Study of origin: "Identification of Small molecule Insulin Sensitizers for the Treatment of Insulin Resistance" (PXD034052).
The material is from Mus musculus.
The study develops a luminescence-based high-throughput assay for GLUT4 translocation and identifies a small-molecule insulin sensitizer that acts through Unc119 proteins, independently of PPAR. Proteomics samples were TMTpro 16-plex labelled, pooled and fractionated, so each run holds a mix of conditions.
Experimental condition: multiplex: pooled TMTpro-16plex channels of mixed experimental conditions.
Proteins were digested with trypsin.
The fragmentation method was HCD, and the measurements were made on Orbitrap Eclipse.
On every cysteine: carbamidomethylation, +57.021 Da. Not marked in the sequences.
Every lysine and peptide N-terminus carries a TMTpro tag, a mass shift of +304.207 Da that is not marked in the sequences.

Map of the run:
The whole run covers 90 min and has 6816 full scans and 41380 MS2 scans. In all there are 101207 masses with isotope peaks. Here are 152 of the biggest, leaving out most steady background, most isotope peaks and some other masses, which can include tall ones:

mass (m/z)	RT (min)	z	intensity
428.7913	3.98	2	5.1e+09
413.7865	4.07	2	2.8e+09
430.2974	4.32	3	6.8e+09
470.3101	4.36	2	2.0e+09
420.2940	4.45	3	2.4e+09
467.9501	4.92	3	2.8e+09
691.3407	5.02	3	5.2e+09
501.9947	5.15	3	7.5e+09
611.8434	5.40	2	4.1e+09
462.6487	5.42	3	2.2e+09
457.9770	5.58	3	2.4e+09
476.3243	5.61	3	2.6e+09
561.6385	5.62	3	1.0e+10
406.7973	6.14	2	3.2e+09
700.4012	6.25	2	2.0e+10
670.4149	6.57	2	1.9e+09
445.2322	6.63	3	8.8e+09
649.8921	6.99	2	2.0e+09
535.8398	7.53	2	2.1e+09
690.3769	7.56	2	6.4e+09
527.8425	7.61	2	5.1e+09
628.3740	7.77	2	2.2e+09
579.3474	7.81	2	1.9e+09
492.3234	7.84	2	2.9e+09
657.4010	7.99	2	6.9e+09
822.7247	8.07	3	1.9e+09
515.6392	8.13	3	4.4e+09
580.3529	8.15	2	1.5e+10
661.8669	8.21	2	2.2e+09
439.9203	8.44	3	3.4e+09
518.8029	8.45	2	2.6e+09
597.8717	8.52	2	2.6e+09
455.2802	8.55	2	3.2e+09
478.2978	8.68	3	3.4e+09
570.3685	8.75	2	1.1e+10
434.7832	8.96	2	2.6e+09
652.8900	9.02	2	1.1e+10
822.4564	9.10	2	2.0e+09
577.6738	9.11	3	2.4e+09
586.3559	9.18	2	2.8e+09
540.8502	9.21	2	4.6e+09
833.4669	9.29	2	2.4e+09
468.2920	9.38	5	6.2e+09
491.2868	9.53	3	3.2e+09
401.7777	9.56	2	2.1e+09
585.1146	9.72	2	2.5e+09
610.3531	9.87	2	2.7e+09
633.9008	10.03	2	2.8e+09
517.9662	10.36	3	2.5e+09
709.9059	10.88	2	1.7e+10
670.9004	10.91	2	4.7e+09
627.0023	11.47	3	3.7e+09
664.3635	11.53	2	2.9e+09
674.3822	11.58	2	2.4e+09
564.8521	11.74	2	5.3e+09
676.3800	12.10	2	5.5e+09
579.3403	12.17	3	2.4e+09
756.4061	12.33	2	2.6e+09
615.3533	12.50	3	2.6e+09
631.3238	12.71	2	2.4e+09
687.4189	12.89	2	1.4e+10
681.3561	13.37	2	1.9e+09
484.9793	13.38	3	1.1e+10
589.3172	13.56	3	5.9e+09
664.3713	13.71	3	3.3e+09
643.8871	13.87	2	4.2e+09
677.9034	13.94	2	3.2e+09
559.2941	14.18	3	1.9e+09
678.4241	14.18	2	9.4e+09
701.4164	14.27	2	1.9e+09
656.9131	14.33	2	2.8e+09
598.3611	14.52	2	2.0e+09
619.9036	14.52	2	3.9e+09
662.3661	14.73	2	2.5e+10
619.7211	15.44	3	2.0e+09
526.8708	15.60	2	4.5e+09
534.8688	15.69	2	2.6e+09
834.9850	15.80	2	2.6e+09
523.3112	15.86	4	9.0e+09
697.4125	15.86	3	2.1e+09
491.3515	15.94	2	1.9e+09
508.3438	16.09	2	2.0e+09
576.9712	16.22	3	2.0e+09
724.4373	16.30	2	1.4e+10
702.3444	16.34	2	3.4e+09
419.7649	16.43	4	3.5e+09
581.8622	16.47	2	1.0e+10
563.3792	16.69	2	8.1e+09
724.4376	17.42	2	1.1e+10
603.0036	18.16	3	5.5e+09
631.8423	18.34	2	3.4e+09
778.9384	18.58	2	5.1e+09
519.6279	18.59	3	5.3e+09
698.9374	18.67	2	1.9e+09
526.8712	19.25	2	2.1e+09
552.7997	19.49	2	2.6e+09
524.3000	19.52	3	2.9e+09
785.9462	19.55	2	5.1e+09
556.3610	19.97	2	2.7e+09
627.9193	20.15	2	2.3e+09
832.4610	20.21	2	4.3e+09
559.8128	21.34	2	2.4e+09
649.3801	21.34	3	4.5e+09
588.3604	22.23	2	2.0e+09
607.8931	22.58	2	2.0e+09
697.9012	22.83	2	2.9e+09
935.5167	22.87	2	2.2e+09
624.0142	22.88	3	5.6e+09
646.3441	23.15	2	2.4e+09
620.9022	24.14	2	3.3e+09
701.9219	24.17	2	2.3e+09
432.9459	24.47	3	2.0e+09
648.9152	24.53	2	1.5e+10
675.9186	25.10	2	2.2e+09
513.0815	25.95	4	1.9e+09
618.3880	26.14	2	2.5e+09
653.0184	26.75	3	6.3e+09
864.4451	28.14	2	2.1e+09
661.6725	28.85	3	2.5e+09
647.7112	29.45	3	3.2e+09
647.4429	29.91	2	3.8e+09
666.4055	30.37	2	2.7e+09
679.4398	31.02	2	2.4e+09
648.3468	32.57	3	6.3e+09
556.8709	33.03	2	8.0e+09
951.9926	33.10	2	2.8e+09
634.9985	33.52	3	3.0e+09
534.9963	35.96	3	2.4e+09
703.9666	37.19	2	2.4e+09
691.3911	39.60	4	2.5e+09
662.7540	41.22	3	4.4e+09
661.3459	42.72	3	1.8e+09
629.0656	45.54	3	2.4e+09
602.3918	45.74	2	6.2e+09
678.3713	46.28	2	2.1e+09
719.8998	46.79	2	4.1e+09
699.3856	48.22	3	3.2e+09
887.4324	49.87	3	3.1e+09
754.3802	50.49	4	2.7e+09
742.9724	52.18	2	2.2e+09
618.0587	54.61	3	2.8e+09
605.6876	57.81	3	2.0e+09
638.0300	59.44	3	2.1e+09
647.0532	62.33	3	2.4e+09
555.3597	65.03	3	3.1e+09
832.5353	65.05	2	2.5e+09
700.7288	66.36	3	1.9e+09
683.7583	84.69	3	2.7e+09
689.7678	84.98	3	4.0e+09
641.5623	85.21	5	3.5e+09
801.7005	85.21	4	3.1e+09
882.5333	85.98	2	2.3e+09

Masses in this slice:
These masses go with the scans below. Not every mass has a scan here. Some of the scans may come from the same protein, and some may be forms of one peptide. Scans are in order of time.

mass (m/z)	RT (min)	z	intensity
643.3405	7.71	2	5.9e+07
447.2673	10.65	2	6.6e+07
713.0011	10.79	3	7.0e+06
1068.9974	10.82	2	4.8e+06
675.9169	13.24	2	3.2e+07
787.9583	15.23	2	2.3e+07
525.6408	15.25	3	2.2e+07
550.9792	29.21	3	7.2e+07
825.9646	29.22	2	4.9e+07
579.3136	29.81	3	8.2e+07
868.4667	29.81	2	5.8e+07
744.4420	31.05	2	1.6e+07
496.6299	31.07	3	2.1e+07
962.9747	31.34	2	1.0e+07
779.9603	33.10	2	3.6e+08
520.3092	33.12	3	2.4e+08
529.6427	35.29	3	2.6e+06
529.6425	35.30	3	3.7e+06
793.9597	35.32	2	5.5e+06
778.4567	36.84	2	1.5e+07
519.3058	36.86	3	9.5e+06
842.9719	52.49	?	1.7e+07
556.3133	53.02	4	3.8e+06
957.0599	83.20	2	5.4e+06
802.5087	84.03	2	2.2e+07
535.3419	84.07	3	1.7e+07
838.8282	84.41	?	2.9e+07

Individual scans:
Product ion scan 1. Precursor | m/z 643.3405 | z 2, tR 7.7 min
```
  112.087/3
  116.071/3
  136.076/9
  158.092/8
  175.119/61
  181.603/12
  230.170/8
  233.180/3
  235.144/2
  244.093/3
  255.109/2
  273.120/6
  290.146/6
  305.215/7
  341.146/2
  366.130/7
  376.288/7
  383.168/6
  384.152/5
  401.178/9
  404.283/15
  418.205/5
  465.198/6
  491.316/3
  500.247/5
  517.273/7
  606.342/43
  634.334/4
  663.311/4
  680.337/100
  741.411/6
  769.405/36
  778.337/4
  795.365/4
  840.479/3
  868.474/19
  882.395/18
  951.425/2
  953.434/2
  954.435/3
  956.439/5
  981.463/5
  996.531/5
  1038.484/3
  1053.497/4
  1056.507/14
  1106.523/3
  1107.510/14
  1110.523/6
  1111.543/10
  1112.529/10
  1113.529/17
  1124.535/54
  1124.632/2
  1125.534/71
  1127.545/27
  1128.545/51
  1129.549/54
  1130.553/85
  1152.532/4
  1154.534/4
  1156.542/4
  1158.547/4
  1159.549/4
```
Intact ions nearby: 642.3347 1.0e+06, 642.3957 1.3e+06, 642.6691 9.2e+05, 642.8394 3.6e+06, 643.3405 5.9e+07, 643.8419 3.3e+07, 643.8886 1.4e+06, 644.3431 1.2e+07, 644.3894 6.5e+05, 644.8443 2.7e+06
Peak labels: {"175.12": "y1 +R", "290.15": "y2 +D", "418.21": "y3 +Q", "517.27": "y4 +V", "680.34": "y5 +Y", "795.37": "y6 +D", "882.40": "y7 +S", "404.28": "b1 +V", "491.32": "b2 +S", "606.34": "b3 +D", "769.41": "b4 +Y", "868.47": "b5 +V", "996.53": "b6 +Q", "158.09": "y1-NH3", "273.12": "y2-NH3", "401.18": "y3-NH3", "500.25": "y4-NH3", "663.31": "y5-NH3", "778.34": "y6-NH3", "376.29": "a1", "741.41": "a4", "840.48": "a5", "634.33": "p-H2O++", "244.09": "QD internal", "366.13": "SDY internal", "465.20": "SDYV internal", "112.09": "imm R-NH3", "136.08": "imm Y", "305.22": "whole tag"}
Sequence: VSDYVQDR
Match probability: 0.99
Not ruled out: none

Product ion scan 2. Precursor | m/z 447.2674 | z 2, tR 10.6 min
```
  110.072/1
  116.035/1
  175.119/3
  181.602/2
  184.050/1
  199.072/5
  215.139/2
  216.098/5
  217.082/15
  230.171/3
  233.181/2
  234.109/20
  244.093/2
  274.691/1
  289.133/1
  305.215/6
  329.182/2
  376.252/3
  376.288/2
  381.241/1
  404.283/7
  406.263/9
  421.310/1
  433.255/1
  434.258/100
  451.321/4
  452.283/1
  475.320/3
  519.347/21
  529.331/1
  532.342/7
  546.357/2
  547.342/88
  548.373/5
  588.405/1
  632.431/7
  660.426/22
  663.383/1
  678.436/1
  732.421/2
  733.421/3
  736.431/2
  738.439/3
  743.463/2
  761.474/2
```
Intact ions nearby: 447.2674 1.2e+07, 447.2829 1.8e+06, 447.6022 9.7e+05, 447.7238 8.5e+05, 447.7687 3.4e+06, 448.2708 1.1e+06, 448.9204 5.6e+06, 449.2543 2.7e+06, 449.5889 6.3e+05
Peak labels: no ion series assigned
Sequence: not identified

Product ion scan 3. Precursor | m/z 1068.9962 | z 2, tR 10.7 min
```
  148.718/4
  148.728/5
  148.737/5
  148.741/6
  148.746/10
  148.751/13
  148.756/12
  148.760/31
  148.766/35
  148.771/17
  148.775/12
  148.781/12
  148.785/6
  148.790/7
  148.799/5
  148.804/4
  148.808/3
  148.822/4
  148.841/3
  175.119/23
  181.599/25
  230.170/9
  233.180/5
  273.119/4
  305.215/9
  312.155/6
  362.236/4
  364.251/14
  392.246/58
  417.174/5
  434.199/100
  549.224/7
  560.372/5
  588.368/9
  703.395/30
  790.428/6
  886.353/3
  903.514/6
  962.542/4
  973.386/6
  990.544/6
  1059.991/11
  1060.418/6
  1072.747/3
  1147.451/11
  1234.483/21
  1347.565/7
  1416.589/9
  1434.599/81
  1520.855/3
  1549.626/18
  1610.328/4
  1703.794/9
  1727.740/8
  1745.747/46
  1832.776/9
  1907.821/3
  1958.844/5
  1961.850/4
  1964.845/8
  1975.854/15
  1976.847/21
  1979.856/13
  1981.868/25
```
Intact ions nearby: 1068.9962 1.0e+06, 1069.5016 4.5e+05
Peak labels: {"175.12": "y1 +R", "434.20": "y4 +GSD", "549.22": "y5 +D", "886.35": "y8 +SSY", "973.39": "y9 +S", "1060.42": "y10 +S", "1147.45": "y11 +S", "1234.48": "y12 +S", "1347.57": "y13 +L", "1434.60": "y14 +S", "1549.63": "y15 +D", "1745.75": "y17 +PV", "392.25": "b1 +S", "588.37": "b3 +PV", "703.40": "b4 +D", "790.43": "b5 +S", "903.51": "b6 +L", "990.54": "b7 +S", "1703.79": "b14", "273.12": "y2-NH3", "417.17": "y4-NH3", "1416.59": "y14-H2O", "1727.74": "y17-H2O", "364.25": "a1", "560.37": "a3", "962.54": "a7", "1059.99": "p-H2O++", "312.16": "PVD internal", "305.22": "whole tag"}
Sequence: SPVDSLSSSSSSYDGSDR
Match probability: 0.99
Not ruled out: none

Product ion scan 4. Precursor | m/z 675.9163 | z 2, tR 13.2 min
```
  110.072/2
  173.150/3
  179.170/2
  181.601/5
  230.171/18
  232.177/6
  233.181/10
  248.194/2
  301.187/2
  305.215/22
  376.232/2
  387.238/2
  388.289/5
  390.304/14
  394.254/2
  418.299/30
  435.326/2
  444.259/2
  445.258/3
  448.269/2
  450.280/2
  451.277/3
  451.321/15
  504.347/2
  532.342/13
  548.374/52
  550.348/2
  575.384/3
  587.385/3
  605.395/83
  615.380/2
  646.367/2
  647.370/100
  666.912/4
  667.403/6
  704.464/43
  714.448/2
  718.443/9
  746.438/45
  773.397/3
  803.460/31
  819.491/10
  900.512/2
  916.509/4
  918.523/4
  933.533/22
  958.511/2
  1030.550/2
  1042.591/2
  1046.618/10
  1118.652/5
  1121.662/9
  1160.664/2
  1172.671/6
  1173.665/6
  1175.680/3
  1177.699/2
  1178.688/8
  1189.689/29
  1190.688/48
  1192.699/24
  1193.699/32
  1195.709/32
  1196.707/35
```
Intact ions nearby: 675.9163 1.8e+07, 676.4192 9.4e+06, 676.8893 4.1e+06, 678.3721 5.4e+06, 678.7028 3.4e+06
Peak labels: {"451.32": "y1 +K", "548.37": "y2 +P", "605.40": "y3 +G", "704.46": "y4 +V", "819.49": "y5 +D", "933.53": "y6 +N", "418.30": "b1 +L", "532.34": "b2 +N", "647.37": "b3 +D", "746.44": "b4 +V", "803.46": "b5 +G", "900.51": "b6 +P", "587.39": "y3-H2O", "916.51": "y6-NH3", "390.30": "a1", "504.35": "a2", "718.44": "a4", "666.91": "p-H2O++", "667.40": "p-NH3++", "305.22": "whole tag"}
Sequence: LNDVGPK
Match probability: 0.99
Not ruled out: none

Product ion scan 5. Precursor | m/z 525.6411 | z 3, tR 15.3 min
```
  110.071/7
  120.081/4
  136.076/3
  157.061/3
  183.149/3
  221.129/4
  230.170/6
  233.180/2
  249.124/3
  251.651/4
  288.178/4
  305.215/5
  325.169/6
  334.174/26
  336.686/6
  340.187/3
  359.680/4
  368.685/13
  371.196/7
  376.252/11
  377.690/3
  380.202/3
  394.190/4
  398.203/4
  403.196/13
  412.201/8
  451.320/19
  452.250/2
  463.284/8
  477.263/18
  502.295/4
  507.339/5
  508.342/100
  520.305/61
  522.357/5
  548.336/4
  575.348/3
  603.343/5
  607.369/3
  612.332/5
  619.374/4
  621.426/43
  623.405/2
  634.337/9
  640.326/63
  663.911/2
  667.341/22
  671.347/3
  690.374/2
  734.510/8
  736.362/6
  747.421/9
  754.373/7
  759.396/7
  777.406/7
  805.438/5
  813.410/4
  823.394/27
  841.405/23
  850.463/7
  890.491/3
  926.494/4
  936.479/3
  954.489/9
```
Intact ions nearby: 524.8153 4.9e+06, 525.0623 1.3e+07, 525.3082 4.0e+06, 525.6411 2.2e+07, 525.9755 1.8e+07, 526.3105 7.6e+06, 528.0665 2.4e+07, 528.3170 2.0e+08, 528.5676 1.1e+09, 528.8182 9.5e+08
Peak labels: {"451.32": "y1 +K", "508.34": "y2 +G", "621.43": "y3 +L", "734.51": "y4 +L", "376.25": "b1 +A", "463.28": "b2 +S", "520.31": "b3 +G", "667.34": "b4 +M(+15.99)", "754.37": "b5 +S", "841.41": "b6 +S", "954.49": "b7 +L", "502.30": "b3-H2O", "603.34": "b4-CH4SO", "690.37": "b5-CH4SO", "736.36": "b5-H2O", "777.41": "b6-CH4SO", "823.39": "b6-H2O", "890.49": "b7-CH4SO", "936.48": "b7-H2O", "813.41": "a6", "926.49": "a7", "305.22": "whole tag"}
Sequence: ASGM(+15.99)SSLLGK
Match probability: 0.99
Not ruled out: none

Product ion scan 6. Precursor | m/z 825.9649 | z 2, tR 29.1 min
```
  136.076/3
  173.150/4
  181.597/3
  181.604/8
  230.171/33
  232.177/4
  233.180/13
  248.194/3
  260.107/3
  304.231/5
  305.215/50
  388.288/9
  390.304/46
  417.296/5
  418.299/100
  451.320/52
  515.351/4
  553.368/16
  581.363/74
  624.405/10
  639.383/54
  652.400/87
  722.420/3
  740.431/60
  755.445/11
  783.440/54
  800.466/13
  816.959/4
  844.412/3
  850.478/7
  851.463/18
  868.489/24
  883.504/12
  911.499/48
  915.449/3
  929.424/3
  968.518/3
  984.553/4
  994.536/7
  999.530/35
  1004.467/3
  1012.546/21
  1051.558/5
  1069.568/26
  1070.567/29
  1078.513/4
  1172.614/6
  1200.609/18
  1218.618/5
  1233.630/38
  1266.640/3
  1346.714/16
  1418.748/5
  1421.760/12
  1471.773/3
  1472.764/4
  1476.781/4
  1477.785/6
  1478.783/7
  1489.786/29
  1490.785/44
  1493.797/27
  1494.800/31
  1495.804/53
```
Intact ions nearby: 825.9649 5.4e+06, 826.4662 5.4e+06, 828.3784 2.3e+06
Peak labels: {"451.32": "y1 +K", "639.38": "y3 +GM", "740.43": "y4 +T", "868.49": "y5 +Q", "999.53": "y6 +M", "1070.57": "y7 +A", "1233.63": "y8 +Y", "418.30": "b1 +L", "581.36": "b2 +Y", "652.40": "b3 +A", "783.44": "b4 +M", "911.50": "b5 +Q", "1012.55": "b6 +T", "1069.57": "b7 +G", "1200.61": "b8 +M", "722.42": "y4-H2O", "850.48": "y5-H2O", "851.46": "y5-NH3", "994.54": "b6-H2O", "1051.56": "b7-H2O", "390.30": "a1", "553.37": "a2", "624.41": "a3", "755.45": "a4", "883.50": "a5", "984.55": "a6", "1172.61": "a8", "816.96": "p-H2O++", "260.11": "MQ internal", "136.08": "imm Y", "305.22": "whole tag"}
Sequence: LYAMQTGMK
Match probability: 0.99
Not ruled out: none

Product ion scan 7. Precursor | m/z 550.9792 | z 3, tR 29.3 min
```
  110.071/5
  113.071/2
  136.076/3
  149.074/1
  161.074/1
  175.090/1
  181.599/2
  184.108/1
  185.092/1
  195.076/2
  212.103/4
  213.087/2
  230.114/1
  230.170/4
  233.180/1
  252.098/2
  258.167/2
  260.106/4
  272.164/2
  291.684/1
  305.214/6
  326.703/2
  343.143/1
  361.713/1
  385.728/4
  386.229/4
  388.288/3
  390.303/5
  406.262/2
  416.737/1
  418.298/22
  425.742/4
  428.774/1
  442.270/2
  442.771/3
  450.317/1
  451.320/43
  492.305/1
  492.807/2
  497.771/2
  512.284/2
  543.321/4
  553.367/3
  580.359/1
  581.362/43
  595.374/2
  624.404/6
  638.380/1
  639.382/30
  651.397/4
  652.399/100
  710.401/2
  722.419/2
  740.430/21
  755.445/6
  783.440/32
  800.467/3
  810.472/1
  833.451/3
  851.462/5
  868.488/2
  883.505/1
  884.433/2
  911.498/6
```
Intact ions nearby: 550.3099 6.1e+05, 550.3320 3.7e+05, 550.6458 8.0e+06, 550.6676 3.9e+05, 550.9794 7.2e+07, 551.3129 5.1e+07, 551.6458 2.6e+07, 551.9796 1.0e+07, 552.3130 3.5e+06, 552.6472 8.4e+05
The same neutral mass as scan 6, in a different charge state and at about the same time. Shared peaks include that scan's b2, b3, b4, b5, y1, y3, y4 and y5.
Peak labels: {"451.32": "y1 +K", "291.68": "y2++ +M", "639.38": "y3 +G", "740.43": "y4 +T", "868.49": "y5 +Q", "418.30": "b1 +L", "581.36": "b2 +Y", "652.40": "b3 +A", "783.44": "b4 +M", "911.50": "b5 +Q", "722.42": "y4-H2O", "361.71": "y4-H2O++", "851.46": "y5-NH3", "425.74": "y5-H2O++", "390.30": "a1", "553.37": "a2", "624.40": "a3", "755.45": "a4", "883.51": "a5", "212.10": "QT-H2O internal", "230.11": "QT internal", "260.11": "MQ internal", "136.08": "imm Y", "305.21": "whole tag"}
Sequence: LYAMQTGMK
Match probability: 0.99
Not ruled out: none

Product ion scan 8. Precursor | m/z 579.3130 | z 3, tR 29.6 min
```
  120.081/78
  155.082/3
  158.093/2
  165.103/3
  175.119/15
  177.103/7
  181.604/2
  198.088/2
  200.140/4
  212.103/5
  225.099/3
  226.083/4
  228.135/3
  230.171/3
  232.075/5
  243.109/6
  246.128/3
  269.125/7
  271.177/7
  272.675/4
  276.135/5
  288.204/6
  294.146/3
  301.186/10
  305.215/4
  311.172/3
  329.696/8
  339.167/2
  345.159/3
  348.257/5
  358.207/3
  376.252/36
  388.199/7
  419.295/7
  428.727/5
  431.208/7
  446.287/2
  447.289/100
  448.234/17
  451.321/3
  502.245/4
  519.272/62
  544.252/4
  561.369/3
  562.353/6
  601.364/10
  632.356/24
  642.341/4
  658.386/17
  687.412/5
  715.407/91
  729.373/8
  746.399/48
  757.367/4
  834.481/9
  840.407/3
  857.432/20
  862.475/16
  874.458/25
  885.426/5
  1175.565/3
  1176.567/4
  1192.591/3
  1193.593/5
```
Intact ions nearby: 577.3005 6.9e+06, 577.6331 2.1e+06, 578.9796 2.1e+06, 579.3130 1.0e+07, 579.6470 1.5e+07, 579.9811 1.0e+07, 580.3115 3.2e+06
Peak labels: {"175.12": "y1 +R", "288.20": "y2 +L", "448.23": "y3 +C", "519.27": "y4 +A", "632.36": "y5 +I", "746.40": "y6 +N", "874.46": "y7 +Q", "1192.59": "y11", "376.25": "b1 +A", "447.29": "b2 +A", "601.36": "b4 +PG", "658.39": "b5 +G", "715.41": "b6 +G", "862.48": "b7 +F", "158.09": "y1-NH3", "271.18": "y2-NH3", "431.21": "y3-NH3", "502.25": "y4-NH3", "729.37": "y6-NH3", "857.43": "y7-NH3", "1175.57": "y11-NH3", "348.26": "a1", "419.30": "a2", "687.41": "a6", "834.48": "a7", "155.08": "PG internal", "200.14": "NI-CO internal", "212.10": "PGG internal", "228.14": "NI internal", "232.08": "AC internal", "243.11": "QN internal", "269.13": "PGGG internal", "276.14": "FQ internal", "345.16": "IAC internal", "544.25": "PGGGFQ internal", "120.08": "imm F", "305.22": "whole tag", "1176.57": "y11-NH3 13C"}
Sequence: AAPGGGFQNIACLR
Match probability: 0.99
Not ruled out: none

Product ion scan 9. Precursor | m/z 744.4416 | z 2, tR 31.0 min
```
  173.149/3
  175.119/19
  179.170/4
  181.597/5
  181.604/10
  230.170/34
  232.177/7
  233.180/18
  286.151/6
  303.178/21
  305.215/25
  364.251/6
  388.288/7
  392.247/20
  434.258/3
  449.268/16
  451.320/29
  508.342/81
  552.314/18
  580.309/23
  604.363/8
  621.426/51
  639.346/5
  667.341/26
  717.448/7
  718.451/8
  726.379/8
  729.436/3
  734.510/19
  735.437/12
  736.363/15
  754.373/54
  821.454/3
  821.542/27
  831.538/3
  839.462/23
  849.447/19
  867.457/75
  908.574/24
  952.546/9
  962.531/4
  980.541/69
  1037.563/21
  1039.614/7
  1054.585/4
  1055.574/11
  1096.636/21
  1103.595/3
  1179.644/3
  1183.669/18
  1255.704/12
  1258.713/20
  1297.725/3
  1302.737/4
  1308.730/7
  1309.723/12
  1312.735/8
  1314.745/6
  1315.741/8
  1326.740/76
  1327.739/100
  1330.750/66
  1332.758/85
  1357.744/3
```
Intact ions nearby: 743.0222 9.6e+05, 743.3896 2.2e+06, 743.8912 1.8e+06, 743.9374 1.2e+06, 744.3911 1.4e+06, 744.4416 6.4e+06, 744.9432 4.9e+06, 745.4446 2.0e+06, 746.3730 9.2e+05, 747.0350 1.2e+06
Against scan 5, the neutral mass is about 87.03 Da lighter. Shared peaks include scan 5's y1, y2, y3 and y4. Shifted by that mass: that scan's b4 to 580.31 (b3 here), b5 to 667.34 (b4 here), b6 to 754.37 (b5 here), b7 to 867.46 (b6 here).
Peak labels: {"451.32": "y1 +K", "508.34": "y2 +G", "621.43": "y3 +L", "734.51": "y4 +L", "821.54": "y5 +S", "908.57": "y6 +S", "1039.61": "y7 +M", "1096.64": "y8 +G", "392.25": "b1 +S", "449.27": "b2 +G", "580.31": "b3 +M", "667.34": "b4 +S", "754.37": "b5 +S", "867.46": "b6 +L", "980.54": "b7 +L", "1037.56": "b8 +G", "736.36": "b5-H2O", "849.45": "b6-H2O", "962.53": "b7-H2O", "364.25": "a1", "552.31": "a3", "639.35": "a4", "726.38": "a5", "839.46": "a6", "952.55": "a7", "735.44": "p-H2O++", "305.22": "whole tag"}
Sequence: SGMSSLLGK
Match probability: 0.99
Not ruled out: none

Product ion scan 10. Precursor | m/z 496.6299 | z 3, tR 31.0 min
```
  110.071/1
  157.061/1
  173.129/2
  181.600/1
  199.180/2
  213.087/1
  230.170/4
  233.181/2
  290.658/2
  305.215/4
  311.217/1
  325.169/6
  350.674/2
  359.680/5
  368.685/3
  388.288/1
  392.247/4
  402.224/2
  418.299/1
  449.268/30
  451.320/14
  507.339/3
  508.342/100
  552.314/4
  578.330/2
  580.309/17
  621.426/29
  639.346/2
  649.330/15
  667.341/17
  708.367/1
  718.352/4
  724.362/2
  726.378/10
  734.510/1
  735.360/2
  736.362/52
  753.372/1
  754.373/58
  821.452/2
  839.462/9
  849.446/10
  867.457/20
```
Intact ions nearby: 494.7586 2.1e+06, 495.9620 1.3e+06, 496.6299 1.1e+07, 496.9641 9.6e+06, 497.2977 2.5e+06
Same neutral mass as scan 9, in a different charge state and at about the same time. Shared peaks include scan 9's b3, b4, b5, b6, y1, y2, y3 and y4.
Peak labels: {"451.32": "y1 +K", "508.34": "y2 +G", "621.43": "y3 +L", "311.22": "y3++", "734.51": "y4 +L", "392.25": "b1 +S", "449.27": "b2 +G", "580.31": "b3 +M", "667.34": "b4 +S", "754.37": "b5 +S", "867.46": "b6 +L", "649.33": "b4-H2O", "736.36": "b5-H2O", "849.45": "b6-H2O", "552.31": "a3", "639.35": "a4", "726.38": "a5", "839.46": "a6", "305.22": "whole tag"}
Sequence: SGMSSLLGK
Match probability: 0.99
Not ruled out: none

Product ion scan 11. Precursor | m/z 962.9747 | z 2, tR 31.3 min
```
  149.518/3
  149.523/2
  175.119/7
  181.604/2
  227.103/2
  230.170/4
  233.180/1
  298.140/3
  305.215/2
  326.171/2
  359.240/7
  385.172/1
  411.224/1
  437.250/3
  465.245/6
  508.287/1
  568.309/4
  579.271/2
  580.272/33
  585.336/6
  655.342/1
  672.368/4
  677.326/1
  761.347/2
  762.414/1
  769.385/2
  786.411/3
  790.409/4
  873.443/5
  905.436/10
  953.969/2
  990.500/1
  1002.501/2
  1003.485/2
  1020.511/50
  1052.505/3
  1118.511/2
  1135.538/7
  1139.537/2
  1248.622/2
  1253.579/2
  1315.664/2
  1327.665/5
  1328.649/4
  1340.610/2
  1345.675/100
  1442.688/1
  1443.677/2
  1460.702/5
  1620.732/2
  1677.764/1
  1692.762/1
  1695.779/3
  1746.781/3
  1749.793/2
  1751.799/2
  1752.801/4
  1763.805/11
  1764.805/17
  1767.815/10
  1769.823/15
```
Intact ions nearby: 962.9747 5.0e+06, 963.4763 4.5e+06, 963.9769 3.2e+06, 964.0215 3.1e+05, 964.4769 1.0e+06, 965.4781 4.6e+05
Peak labels: {"175.12": "y1 +R", "359.24": "y3 +AL", "585.34": "y5 +PE", "672.37": "y6 +S", "786.41": "y7 +N", "873.44": "y8 +S", "1020.51": "y9 +F", "1135.54": "y10 +D", "1248.62": "y11 +I", "1345.68": "y12 +P", "1460.70": "y13 +D", "465.25": "b1 +C", "580.27": "b2 +D", "677.33": "b3 +P", "790.41": "b4 +I", "905.44": "b5 +D", "1052.51": "b6 +F", "1139.54": "b7 +S", "1253.58": "b8 +N", "1340.61": "b9 +S", "568.31": "y5-NH3", "655.34": "y6-NH3", "769.39": "y7-NH3", "1002.50": "y9-H2O", "1003.49": "y9-NH3", "1118.51": "y10-NH3", "1327.67": "y12-H2O", "1328.65": "y12-NH3", "1442.69": "y13-H2O", "1443.68": "y13-NH3", "437.25": "a1", "762.41": "a4", "953.97": "p-H2O++", "227.10": "PE internal", "298.14": "PEA internal", "326.17": "DPI internal", "385.17": "SPEA internal", "411.22": "PEAL internal", "305.22": "whole tag"}
Sequence: CDPIDFSNSPEALR
Match probability: 0.99
Not ruled out: none

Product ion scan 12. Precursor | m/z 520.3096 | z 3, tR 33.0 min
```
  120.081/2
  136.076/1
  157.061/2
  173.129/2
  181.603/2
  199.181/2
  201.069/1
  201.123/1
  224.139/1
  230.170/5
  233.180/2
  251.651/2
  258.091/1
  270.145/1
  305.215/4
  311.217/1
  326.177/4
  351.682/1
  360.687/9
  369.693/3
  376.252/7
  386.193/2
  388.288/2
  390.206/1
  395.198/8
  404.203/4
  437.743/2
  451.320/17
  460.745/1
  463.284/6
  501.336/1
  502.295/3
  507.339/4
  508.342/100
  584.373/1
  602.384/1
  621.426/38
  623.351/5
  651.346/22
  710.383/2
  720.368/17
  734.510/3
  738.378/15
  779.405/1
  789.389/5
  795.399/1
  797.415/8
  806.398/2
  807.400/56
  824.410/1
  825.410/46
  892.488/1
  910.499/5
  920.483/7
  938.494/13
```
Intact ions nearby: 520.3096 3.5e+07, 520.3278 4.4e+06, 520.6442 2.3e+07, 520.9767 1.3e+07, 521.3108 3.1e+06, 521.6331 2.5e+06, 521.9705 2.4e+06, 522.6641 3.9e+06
Against scan 5, the neutral mass is about 15.99 Da lighter. Recurring here: scan 5's b1, b2, y1, y2, y3 and y4. Moved by the same mass: scan 5's b4 to 651.35, b5 to 738.38, b6 to 825.41, b7 to 938.49.
Peak labels: {"451.32": "y1 +K", "508.34": "y2 +G", "621.43": "y3 +L", "311.22": "y3++", "734.51": "y4 +L", "376.25": "b1 +A", "463.28": "b2 +S", "651.35": "b4 +GM", "738.38": "b5 +S", "825.41": "b6 +S", "938.49": "b7 +L", "502.30": "b3-H2O", "720.37": "b5-H2O", "807.40": "b6-H2O", "920.48": "b7-H2O", "623.35": "a4", "710.38": "a5", "797.42": "a6", "910.50": "a7", "173.13": "SL-CO internal", "201.12": "SL internal", "305.22": "whole tag"}
Sequence: ASGMSSLLGK
Match probability: 0.99
Not ruled out: none

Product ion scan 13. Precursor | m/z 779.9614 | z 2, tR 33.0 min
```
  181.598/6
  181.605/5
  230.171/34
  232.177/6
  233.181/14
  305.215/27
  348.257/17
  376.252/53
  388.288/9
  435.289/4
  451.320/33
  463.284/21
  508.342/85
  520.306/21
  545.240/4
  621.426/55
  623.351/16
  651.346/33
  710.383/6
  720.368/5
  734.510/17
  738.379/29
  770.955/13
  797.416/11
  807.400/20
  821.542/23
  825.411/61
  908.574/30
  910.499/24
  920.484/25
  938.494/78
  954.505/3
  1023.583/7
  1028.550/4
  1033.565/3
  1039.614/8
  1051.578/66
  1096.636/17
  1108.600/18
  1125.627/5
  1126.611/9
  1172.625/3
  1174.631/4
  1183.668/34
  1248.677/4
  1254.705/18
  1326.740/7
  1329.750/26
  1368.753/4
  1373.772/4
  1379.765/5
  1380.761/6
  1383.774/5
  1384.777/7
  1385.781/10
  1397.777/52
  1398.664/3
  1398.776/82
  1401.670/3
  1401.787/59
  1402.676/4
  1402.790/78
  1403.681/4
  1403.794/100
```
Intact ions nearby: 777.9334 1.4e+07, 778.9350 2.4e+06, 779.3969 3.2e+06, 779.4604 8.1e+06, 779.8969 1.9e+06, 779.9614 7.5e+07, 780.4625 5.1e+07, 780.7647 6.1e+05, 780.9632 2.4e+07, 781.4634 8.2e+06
Same neutral mass as scan 12, at another charge and at about the same time. The peaks in common include scan 12's b4, b5, b6, b7, y1, y2, y3 and y4.
Peak labels: {"451.32": "y1 +K", "508.34": "y2 +G", "621.43": "y3 +L", "734.51": "y4 +L", "821.54": "y5 +S", "908.57": "y6 +S", "1039.61": "y7 +M", "1096.64": "y8 +G", "1183.67": "y9 +S", "376.25": "b1 +A", "463.28": "b2 +S", "520.31": "b3 +G", "651.35": "b4 +M", "738.38": "b5 +S", "825.41": "b6 +S", "938.49": "b7 +L", "1051.58": "b8 +L", "1108.60": "b9 +G", "720.37": "b5-H2O", "807.40": "b6-H2O", "920.48": "b7-H2O", "1033.57": "b8-H2O", "348.26": "a1", "435.29": "a2", "623.35": "a4", "710.38": "a5", "797.42": "a6", "910.50": "a7", "1023.58": "a8", "770.96": "p-H2O++", "305.22": "whole tag"}
Sequence: ASGMSSLLGK
Match probability: 0.99
Not ruled out: none

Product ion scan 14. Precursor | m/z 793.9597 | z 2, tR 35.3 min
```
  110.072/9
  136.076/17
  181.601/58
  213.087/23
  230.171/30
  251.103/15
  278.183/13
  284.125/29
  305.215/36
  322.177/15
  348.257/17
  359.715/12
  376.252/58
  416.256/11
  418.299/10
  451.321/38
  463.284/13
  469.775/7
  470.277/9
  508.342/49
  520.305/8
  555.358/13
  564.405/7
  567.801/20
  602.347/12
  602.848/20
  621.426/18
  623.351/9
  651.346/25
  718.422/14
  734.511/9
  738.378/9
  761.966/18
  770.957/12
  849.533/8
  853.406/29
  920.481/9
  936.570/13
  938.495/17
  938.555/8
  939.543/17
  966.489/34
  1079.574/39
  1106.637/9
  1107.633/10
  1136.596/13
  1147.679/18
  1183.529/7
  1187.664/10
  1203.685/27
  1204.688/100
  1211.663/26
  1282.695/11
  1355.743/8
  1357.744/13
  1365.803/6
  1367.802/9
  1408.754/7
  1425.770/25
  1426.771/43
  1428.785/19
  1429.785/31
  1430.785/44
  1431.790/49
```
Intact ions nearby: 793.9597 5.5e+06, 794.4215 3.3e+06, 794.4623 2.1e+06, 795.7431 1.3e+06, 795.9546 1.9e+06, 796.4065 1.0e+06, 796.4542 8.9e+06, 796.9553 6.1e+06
Against scan 13, the neutral mass is about 28.00 Da heavier. Recurring here: scan 13's b2, b3, b4, b5, y1, y2, y3 and y4. Moved by the same mass: scan 13's b6 to 853.41, b7 to 966.49, b8 to 1079.57, b9 to 1136.60, y5 to 849.53.
Peak labels: {"451.32": "y1 +K", "508.34": "y2 +G", "621.43": "y3 +L", "734.51": "y4 +L", "849.53": "y5 +S(+27.99)", "936.57": "y6 +S", "1211.66": "y9 +SGM", "376.25": "b1 +A", "463.28": "b2 +S", "520.31": "b3 +G", "651.35": "b4 +M", "738.38": "b5 +S", "853.41": "b6 +S(+27.99)", "966.49": "b7 +L", "1079.57": "b8 +L", "1136.60": "b9 +G", "348.26": "a1", "623.35": "a4", "938.50": "a7", "305.22": "whole tag"}
Sequence: ASGMSS(+27.99)LLGK
Match probability: 0.90
Not ruled out: none

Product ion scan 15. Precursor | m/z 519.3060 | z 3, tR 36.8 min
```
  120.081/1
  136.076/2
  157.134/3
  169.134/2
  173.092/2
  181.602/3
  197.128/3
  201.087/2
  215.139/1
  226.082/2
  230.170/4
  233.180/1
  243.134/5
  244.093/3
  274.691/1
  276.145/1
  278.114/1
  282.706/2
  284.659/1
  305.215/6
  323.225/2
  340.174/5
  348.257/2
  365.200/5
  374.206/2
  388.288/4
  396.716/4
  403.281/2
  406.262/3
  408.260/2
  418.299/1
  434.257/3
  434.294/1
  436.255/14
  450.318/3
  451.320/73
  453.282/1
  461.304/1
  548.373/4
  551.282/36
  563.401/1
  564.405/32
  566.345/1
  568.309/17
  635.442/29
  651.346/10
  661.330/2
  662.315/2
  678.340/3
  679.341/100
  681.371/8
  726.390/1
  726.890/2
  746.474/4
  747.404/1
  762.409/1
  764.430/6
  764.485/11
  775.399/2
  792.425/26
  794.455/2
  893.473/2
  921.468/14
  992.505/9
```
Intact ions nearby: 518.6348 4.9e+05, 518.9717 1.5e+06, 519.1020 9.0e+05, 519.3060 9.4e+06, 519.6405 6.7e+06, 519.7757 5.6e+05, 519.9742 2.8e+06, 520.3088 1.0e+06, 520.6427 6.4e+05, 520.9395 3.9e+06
Peak labels: {"451.32": "y1 +K", "564.41": "y2 +L", "282.71": "y2++", "635.44": "y3 +A", "764.49": "y4 +E", "436.26": "b1 +M", "551.28": "b2 +D", "679.34": "b3 +Q", "792.43": "b4 +L", "921.47": "b5 +E", "992.51": "b6 +A", "434.29": "y1-NH3", "746.47": "y4-H2O", "661.33": "b3-H2O", "662.32": "b3-NH3", "775.40": "b4-NH3", "408.26": "a1", "651.35": "a3", "764.43": "a4", "893.47": "a5", "173.09": "EA-CO internal", "201.09": "EA internal", "215.14": "LE-CO internal", "243.13": "LE internal", "244.09": "DQ internal", "305.22": "whole tag"}
Sequence: MDQLEALK
Match probability: 0.99
Not ruled out: none

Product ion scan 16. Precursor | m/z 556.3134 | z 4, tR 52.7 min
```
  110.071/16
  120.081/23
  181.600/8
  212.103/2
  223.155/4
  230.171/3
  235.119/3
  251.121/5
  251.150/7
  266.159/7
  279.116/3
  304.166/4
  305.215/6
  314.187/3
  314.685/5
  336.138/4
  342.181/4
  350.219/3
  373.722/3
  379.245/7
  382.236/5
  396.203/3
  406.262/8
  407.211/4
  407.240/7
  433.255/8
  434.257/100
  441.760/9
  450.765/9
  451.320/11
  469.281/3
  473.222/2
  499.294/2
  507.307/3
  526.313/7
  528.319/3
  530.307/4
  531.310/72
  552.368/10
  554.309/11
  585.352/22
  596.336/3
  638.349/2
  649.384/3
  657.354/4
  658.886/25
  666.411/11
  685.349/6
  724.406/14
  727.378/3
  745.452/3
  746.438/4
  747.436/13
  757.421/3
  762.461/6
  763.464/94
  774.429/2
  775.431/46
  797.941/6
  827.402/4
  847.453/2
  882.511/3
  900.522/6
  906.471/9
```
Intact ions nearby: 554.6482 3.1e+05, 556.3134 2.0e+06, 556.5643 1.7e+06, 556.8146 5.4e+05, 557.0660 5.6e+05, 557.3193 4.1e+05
Peak labels: {"451.32": "y1 +K", "552.37": "y2 +T", "666.41": "y3 +N", "763.46": "y4 +P", "382.24": "y4++", "900.52": "y5 +H", "450.77": "y5++", "507.31": "y6++ +L", "585.35": "y8++ +GV", "658.89": "y9++ +F", "724.41": "y10++ +M", "797.94": "y11++ +F", "434.26": "b1 +E", "531.31": "b2 +P", "775.43": "b4 +PF", "906.47": "b5 +M", "649.38": "y3-NH3", "745.45": "y4-H2O", "746.44": "y4-NH3", "373.72": "y4-NH3++", "882.51": "y5-H2O", "441.76": "y5-H2O++", "757.42": "b4-H2O", "406.26": "a1", "747.44": "a4", "212.10": "PN internal", "223.16": "LH-CO internal", "235.12": "HP internal", "251.12": "FM-CO internal", "251.15": "LH internal", "279.12": "FM internal", "304.17": "FGV internal", "336.14": "MFG internal", "342.18": "PPF internal", "350.22": "VLH internal", "407.24": "GVLH internal", "473.22": "PPFM internal", "110.07": "imm H", "120.08": "imm F", "305.22": "whole tag"}
Sequence: EPPFMFGVLHPNTK
Match probability: 0.99
Not ruled out: none

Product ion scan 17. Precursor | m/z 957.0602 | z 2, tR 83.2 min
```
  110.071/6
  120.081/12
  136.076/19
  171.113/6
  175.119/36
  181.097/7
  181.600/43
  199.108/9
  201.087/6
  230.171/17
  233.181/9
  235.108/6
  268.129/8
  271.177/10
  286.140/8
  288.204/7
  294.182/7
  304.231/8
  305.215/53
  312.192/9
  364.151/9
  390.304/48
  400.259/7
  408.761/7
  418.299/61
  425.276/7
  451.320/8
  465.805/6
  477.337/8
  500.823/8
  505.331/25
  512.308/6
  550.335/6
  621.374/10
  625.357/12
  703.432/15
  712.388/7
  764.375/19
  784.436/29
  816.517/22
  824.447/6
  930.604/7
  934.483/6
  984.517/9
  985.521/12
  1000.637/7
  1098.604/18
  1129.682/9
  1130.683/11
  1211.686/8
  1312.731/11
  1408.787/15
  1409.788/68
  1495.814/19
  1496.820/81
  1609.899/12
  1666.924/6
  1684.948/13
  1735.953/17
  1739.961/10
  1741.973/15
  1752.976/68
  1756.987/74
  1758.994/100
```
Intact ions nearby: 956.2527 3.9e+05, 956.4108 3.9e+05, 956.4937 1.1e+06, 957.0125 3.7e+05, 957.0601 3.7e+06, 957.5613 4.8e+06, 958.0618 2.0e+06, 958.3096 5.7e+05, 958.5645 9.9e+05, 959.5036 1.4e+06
Peak labels: {"175.12": "y1 +R", "288.20": "y2 +L", "550.34": "y4 +YV", "621.37": "y5 +A", "784.44": "y6 +Y", "984.52": "y8 +AE", "1408.79": "y12", "1495.81": "y13 +S", "418.30": "b1 +I", "505.33": "b2 +S", "703.43": "b4 +PT", "816.52": "b5 +L", "1000.64": "b7 +LA", "1129.68": "b8 +E", "271.18": "y2-NH3", "390.30": "a1", "477.34": "a2", "268.13": "SPT-H2O internal", "286.14": "SPT internal", "294.18": "PTL-H2O internal", "312.19": "PTL internal", "364.15": "AEY internal", "425.28": "PTLL internal", "625.36": "PTLLAE internal", "136.08": "imm Y", "305.22": "whole tag", "1130.68": "b8 13C"}
Sequence: ISPTLLAEYAYVLR
Match probability: 0.99
Not ruled out: none

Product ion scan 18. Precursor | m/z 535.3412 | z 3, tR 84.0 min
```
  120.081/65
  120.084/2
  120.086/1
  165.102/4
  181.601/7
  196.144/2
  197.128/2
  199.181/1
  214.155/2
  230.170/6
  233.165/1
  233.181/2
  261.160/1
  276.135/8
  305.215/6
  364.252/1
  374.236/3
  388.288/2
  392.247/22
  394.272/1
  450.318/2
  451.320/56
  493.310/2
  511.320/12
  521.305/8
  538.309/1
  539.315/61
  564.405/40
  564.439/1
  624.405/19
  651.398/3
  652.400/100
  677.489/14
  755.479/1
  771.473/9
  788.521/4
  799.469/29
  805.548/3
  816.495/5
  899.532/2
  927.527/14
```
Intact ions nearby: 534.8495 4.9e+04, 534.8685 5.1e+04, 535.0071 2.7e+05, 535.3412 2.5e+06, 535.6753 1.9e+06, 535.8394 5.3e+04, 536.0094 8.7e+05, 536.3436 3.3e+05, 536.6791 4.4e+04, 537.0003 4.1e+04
Peak labels: {"451.32": "y1 +K", "564.41": "y2 +L", "677.49": "y3 +L", "805.55": "y4 +Q", "392.25": "b1 +S", "539.32": "b2 +F", "652.40": "b3 +L", "799.47": "b4 +F", "927.53": "b5 +Q", "788.52": "y4-NH3", "521.31": "b2-H2O", "364.25": "a1", "511.32": "a2", "624.41": "a3", "771.47": "a4", "899.53": "a5", "233.17": "FL-CO internal", "261.16": "FL internal", "276.14": "FQ internal", "120.08": "imm F", "305.22": "whole tag"}
Sequence: SFLFQLLK
Match probability: 0.99
Not ruled out: none

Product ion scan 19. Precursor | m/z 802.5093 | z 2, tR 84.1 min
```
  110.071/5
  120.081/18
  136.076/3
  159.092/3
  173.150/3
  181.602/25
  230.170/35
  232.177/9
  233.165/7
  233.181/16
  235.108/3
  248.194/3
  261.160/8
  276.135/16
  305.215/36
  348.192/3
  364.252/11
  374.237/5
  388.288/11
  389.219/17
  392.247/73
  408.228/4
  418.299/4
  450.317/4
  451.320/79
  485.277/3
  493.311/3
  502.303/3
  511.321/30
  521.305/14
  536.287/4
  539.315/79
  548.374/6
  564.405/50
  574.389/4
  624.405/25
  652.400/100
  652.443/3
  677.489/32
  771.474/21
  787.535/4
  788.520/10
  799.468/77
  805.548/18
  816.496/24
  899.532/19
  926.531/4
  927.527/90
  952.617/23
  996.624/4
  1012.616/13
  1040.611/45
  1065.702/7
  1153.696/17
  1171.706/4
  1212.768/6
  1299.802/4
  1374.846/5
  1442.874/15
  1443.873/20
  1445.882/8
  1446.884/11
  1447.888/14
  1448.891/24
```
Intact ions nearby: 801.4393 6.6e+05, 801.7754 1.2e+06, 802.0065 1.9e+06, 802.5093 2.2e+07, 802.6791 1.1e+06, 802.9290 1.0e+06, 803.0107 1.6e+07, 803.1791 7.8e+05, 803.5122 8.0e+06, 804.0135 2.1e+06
Same neutral mass as scan 18, at another charge and at about the same time. Recurring here: scan 18's b2, b3, b4, b5, y1, y2, y3 and y4.
Peak labels: {"451.32": "y1 +K", "564.41": "y2 +L", "677.49": "y3 +L", "805.55": "y4 +Q", "952.62": "y5 +F", "1065.70": "y6 +L", "1212.77": "y7 +F", "392.25": "b1 +S", "539.32": "b2 +F", "652.40": "b3 +L", "799.47": "b4 +F", "927.53": "b5 +Q", "1040.61": "b6 +L", "1153.70": "b7 +L", "787.54": "y4-H2O", "788.52": "y4-NH3", "521.31": "b2-H2O", "364.25": "a1", "511.32": "a2", "624.41": "a3", "771.47": "a4", "899.53": "a5", "1012.62": "a6", "233.17": "FL-CO internal", "261.16": "FL internal", "276.14": "FQ internal", "389.22": "LFQ internal", "408.23": "FLF internal", "502.30": "LFQL internal", "536.29": "FLFQ internal", "120.08": "imm F", "305.22": "whole tag"}
Sequence: SFLFQLLK
Match probability: 0.99
Not ruled out: none

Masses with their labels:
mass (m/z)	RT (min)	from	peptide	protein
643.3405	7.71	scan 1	VSDYVQDR	Mettl1
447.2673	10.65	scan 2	no label	-
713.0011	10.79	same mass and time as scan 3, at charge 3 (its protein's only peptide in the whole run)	SPVDSLSSSSSSYDGSDR	Mef2a (rests on one peptide)
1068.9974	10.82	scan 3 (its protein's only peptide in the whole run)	SPVDSLSSSSSSYDGSDR	Mef2a (rests on one peptide)
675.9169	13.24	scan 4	LNDVGPK	Cfdp1
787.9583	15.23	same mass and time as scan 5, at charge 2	ASGM(+15.99)SSLLGK	Cfdp1
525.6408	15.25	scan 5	ASGM(+15.99)SSLLGK	Cfdp1
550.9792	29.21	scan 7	LYAMQTGMK	Vta1
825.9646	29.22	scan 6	LYAMQTGMK	Vta1
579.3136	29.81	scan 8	AAPGGGFQNIACLR	Mettl1
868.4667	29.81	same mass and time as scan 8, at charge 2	AAPGGGFQNIACLR	Mettl1
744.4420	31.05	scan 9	SGMSSLLGK	Cfdp1
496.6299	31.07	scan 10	SGMSSLLGK	Cfdp1
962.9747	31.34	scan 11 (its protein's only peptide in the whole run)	CDPIDFSNSPEALR	Elovl1 (rests on one peptide)
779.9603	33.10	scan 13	ASGMSSLLGK	Cfdp1
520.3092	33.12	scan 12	ASGMSSLLGK	Cfdp1
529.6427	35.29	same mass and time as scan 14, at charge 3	ASGMSS(+27.99)LLGK	Cfdp1
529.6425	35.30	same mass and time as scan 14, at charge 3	ASGMSS(+27.99)LLGK	Cfdp1
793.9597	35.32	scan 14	ASGMSS(+27.99)LLGK	Cfdp1
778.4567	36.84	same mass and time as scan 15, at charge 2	MDQLEALK	Vta1
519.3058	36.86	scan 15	MDQLEALK	Vta1
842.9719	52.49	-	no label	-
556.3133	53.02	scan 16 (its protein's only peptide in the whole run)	EPPFMFGVLHPNTK	Apmap (rests on one peptide)
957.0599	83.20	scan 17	ISPTLLAEYAYVLR	Mettl1
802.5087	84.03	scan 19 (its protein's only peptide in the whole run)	SFLFQLLK	Cdk5 (rests on one peptide)
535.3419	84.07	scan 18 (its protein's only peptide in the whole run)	SFLFQLLK	Cdk5 (rests on one peptide)
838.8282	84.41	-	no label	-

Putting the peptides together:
- Scans 1, 8 and 17: 3 peptides of tRNA (guanine-N(7)-)-methyltransferase (Mettl1, Q9Z120). These scans cover residues 106-113, 119-132 and 170-183 of its 268 residues.
- Scans 4, 5, 9, 10, 12, 13 and 14: 3 peptides of Craniofacial development protein 1 (Cfdp1, O88271). These scans cover residues 114-120 and 217-226 of its 295 residues.
- Scans 6, 7 and 15: 2 peptides of Vacuolar protein sorting-associated protein VTA1 homolog (Vta1, Q9CR26). These scans cover residues 40-48 and 64-71 of its 309 residues.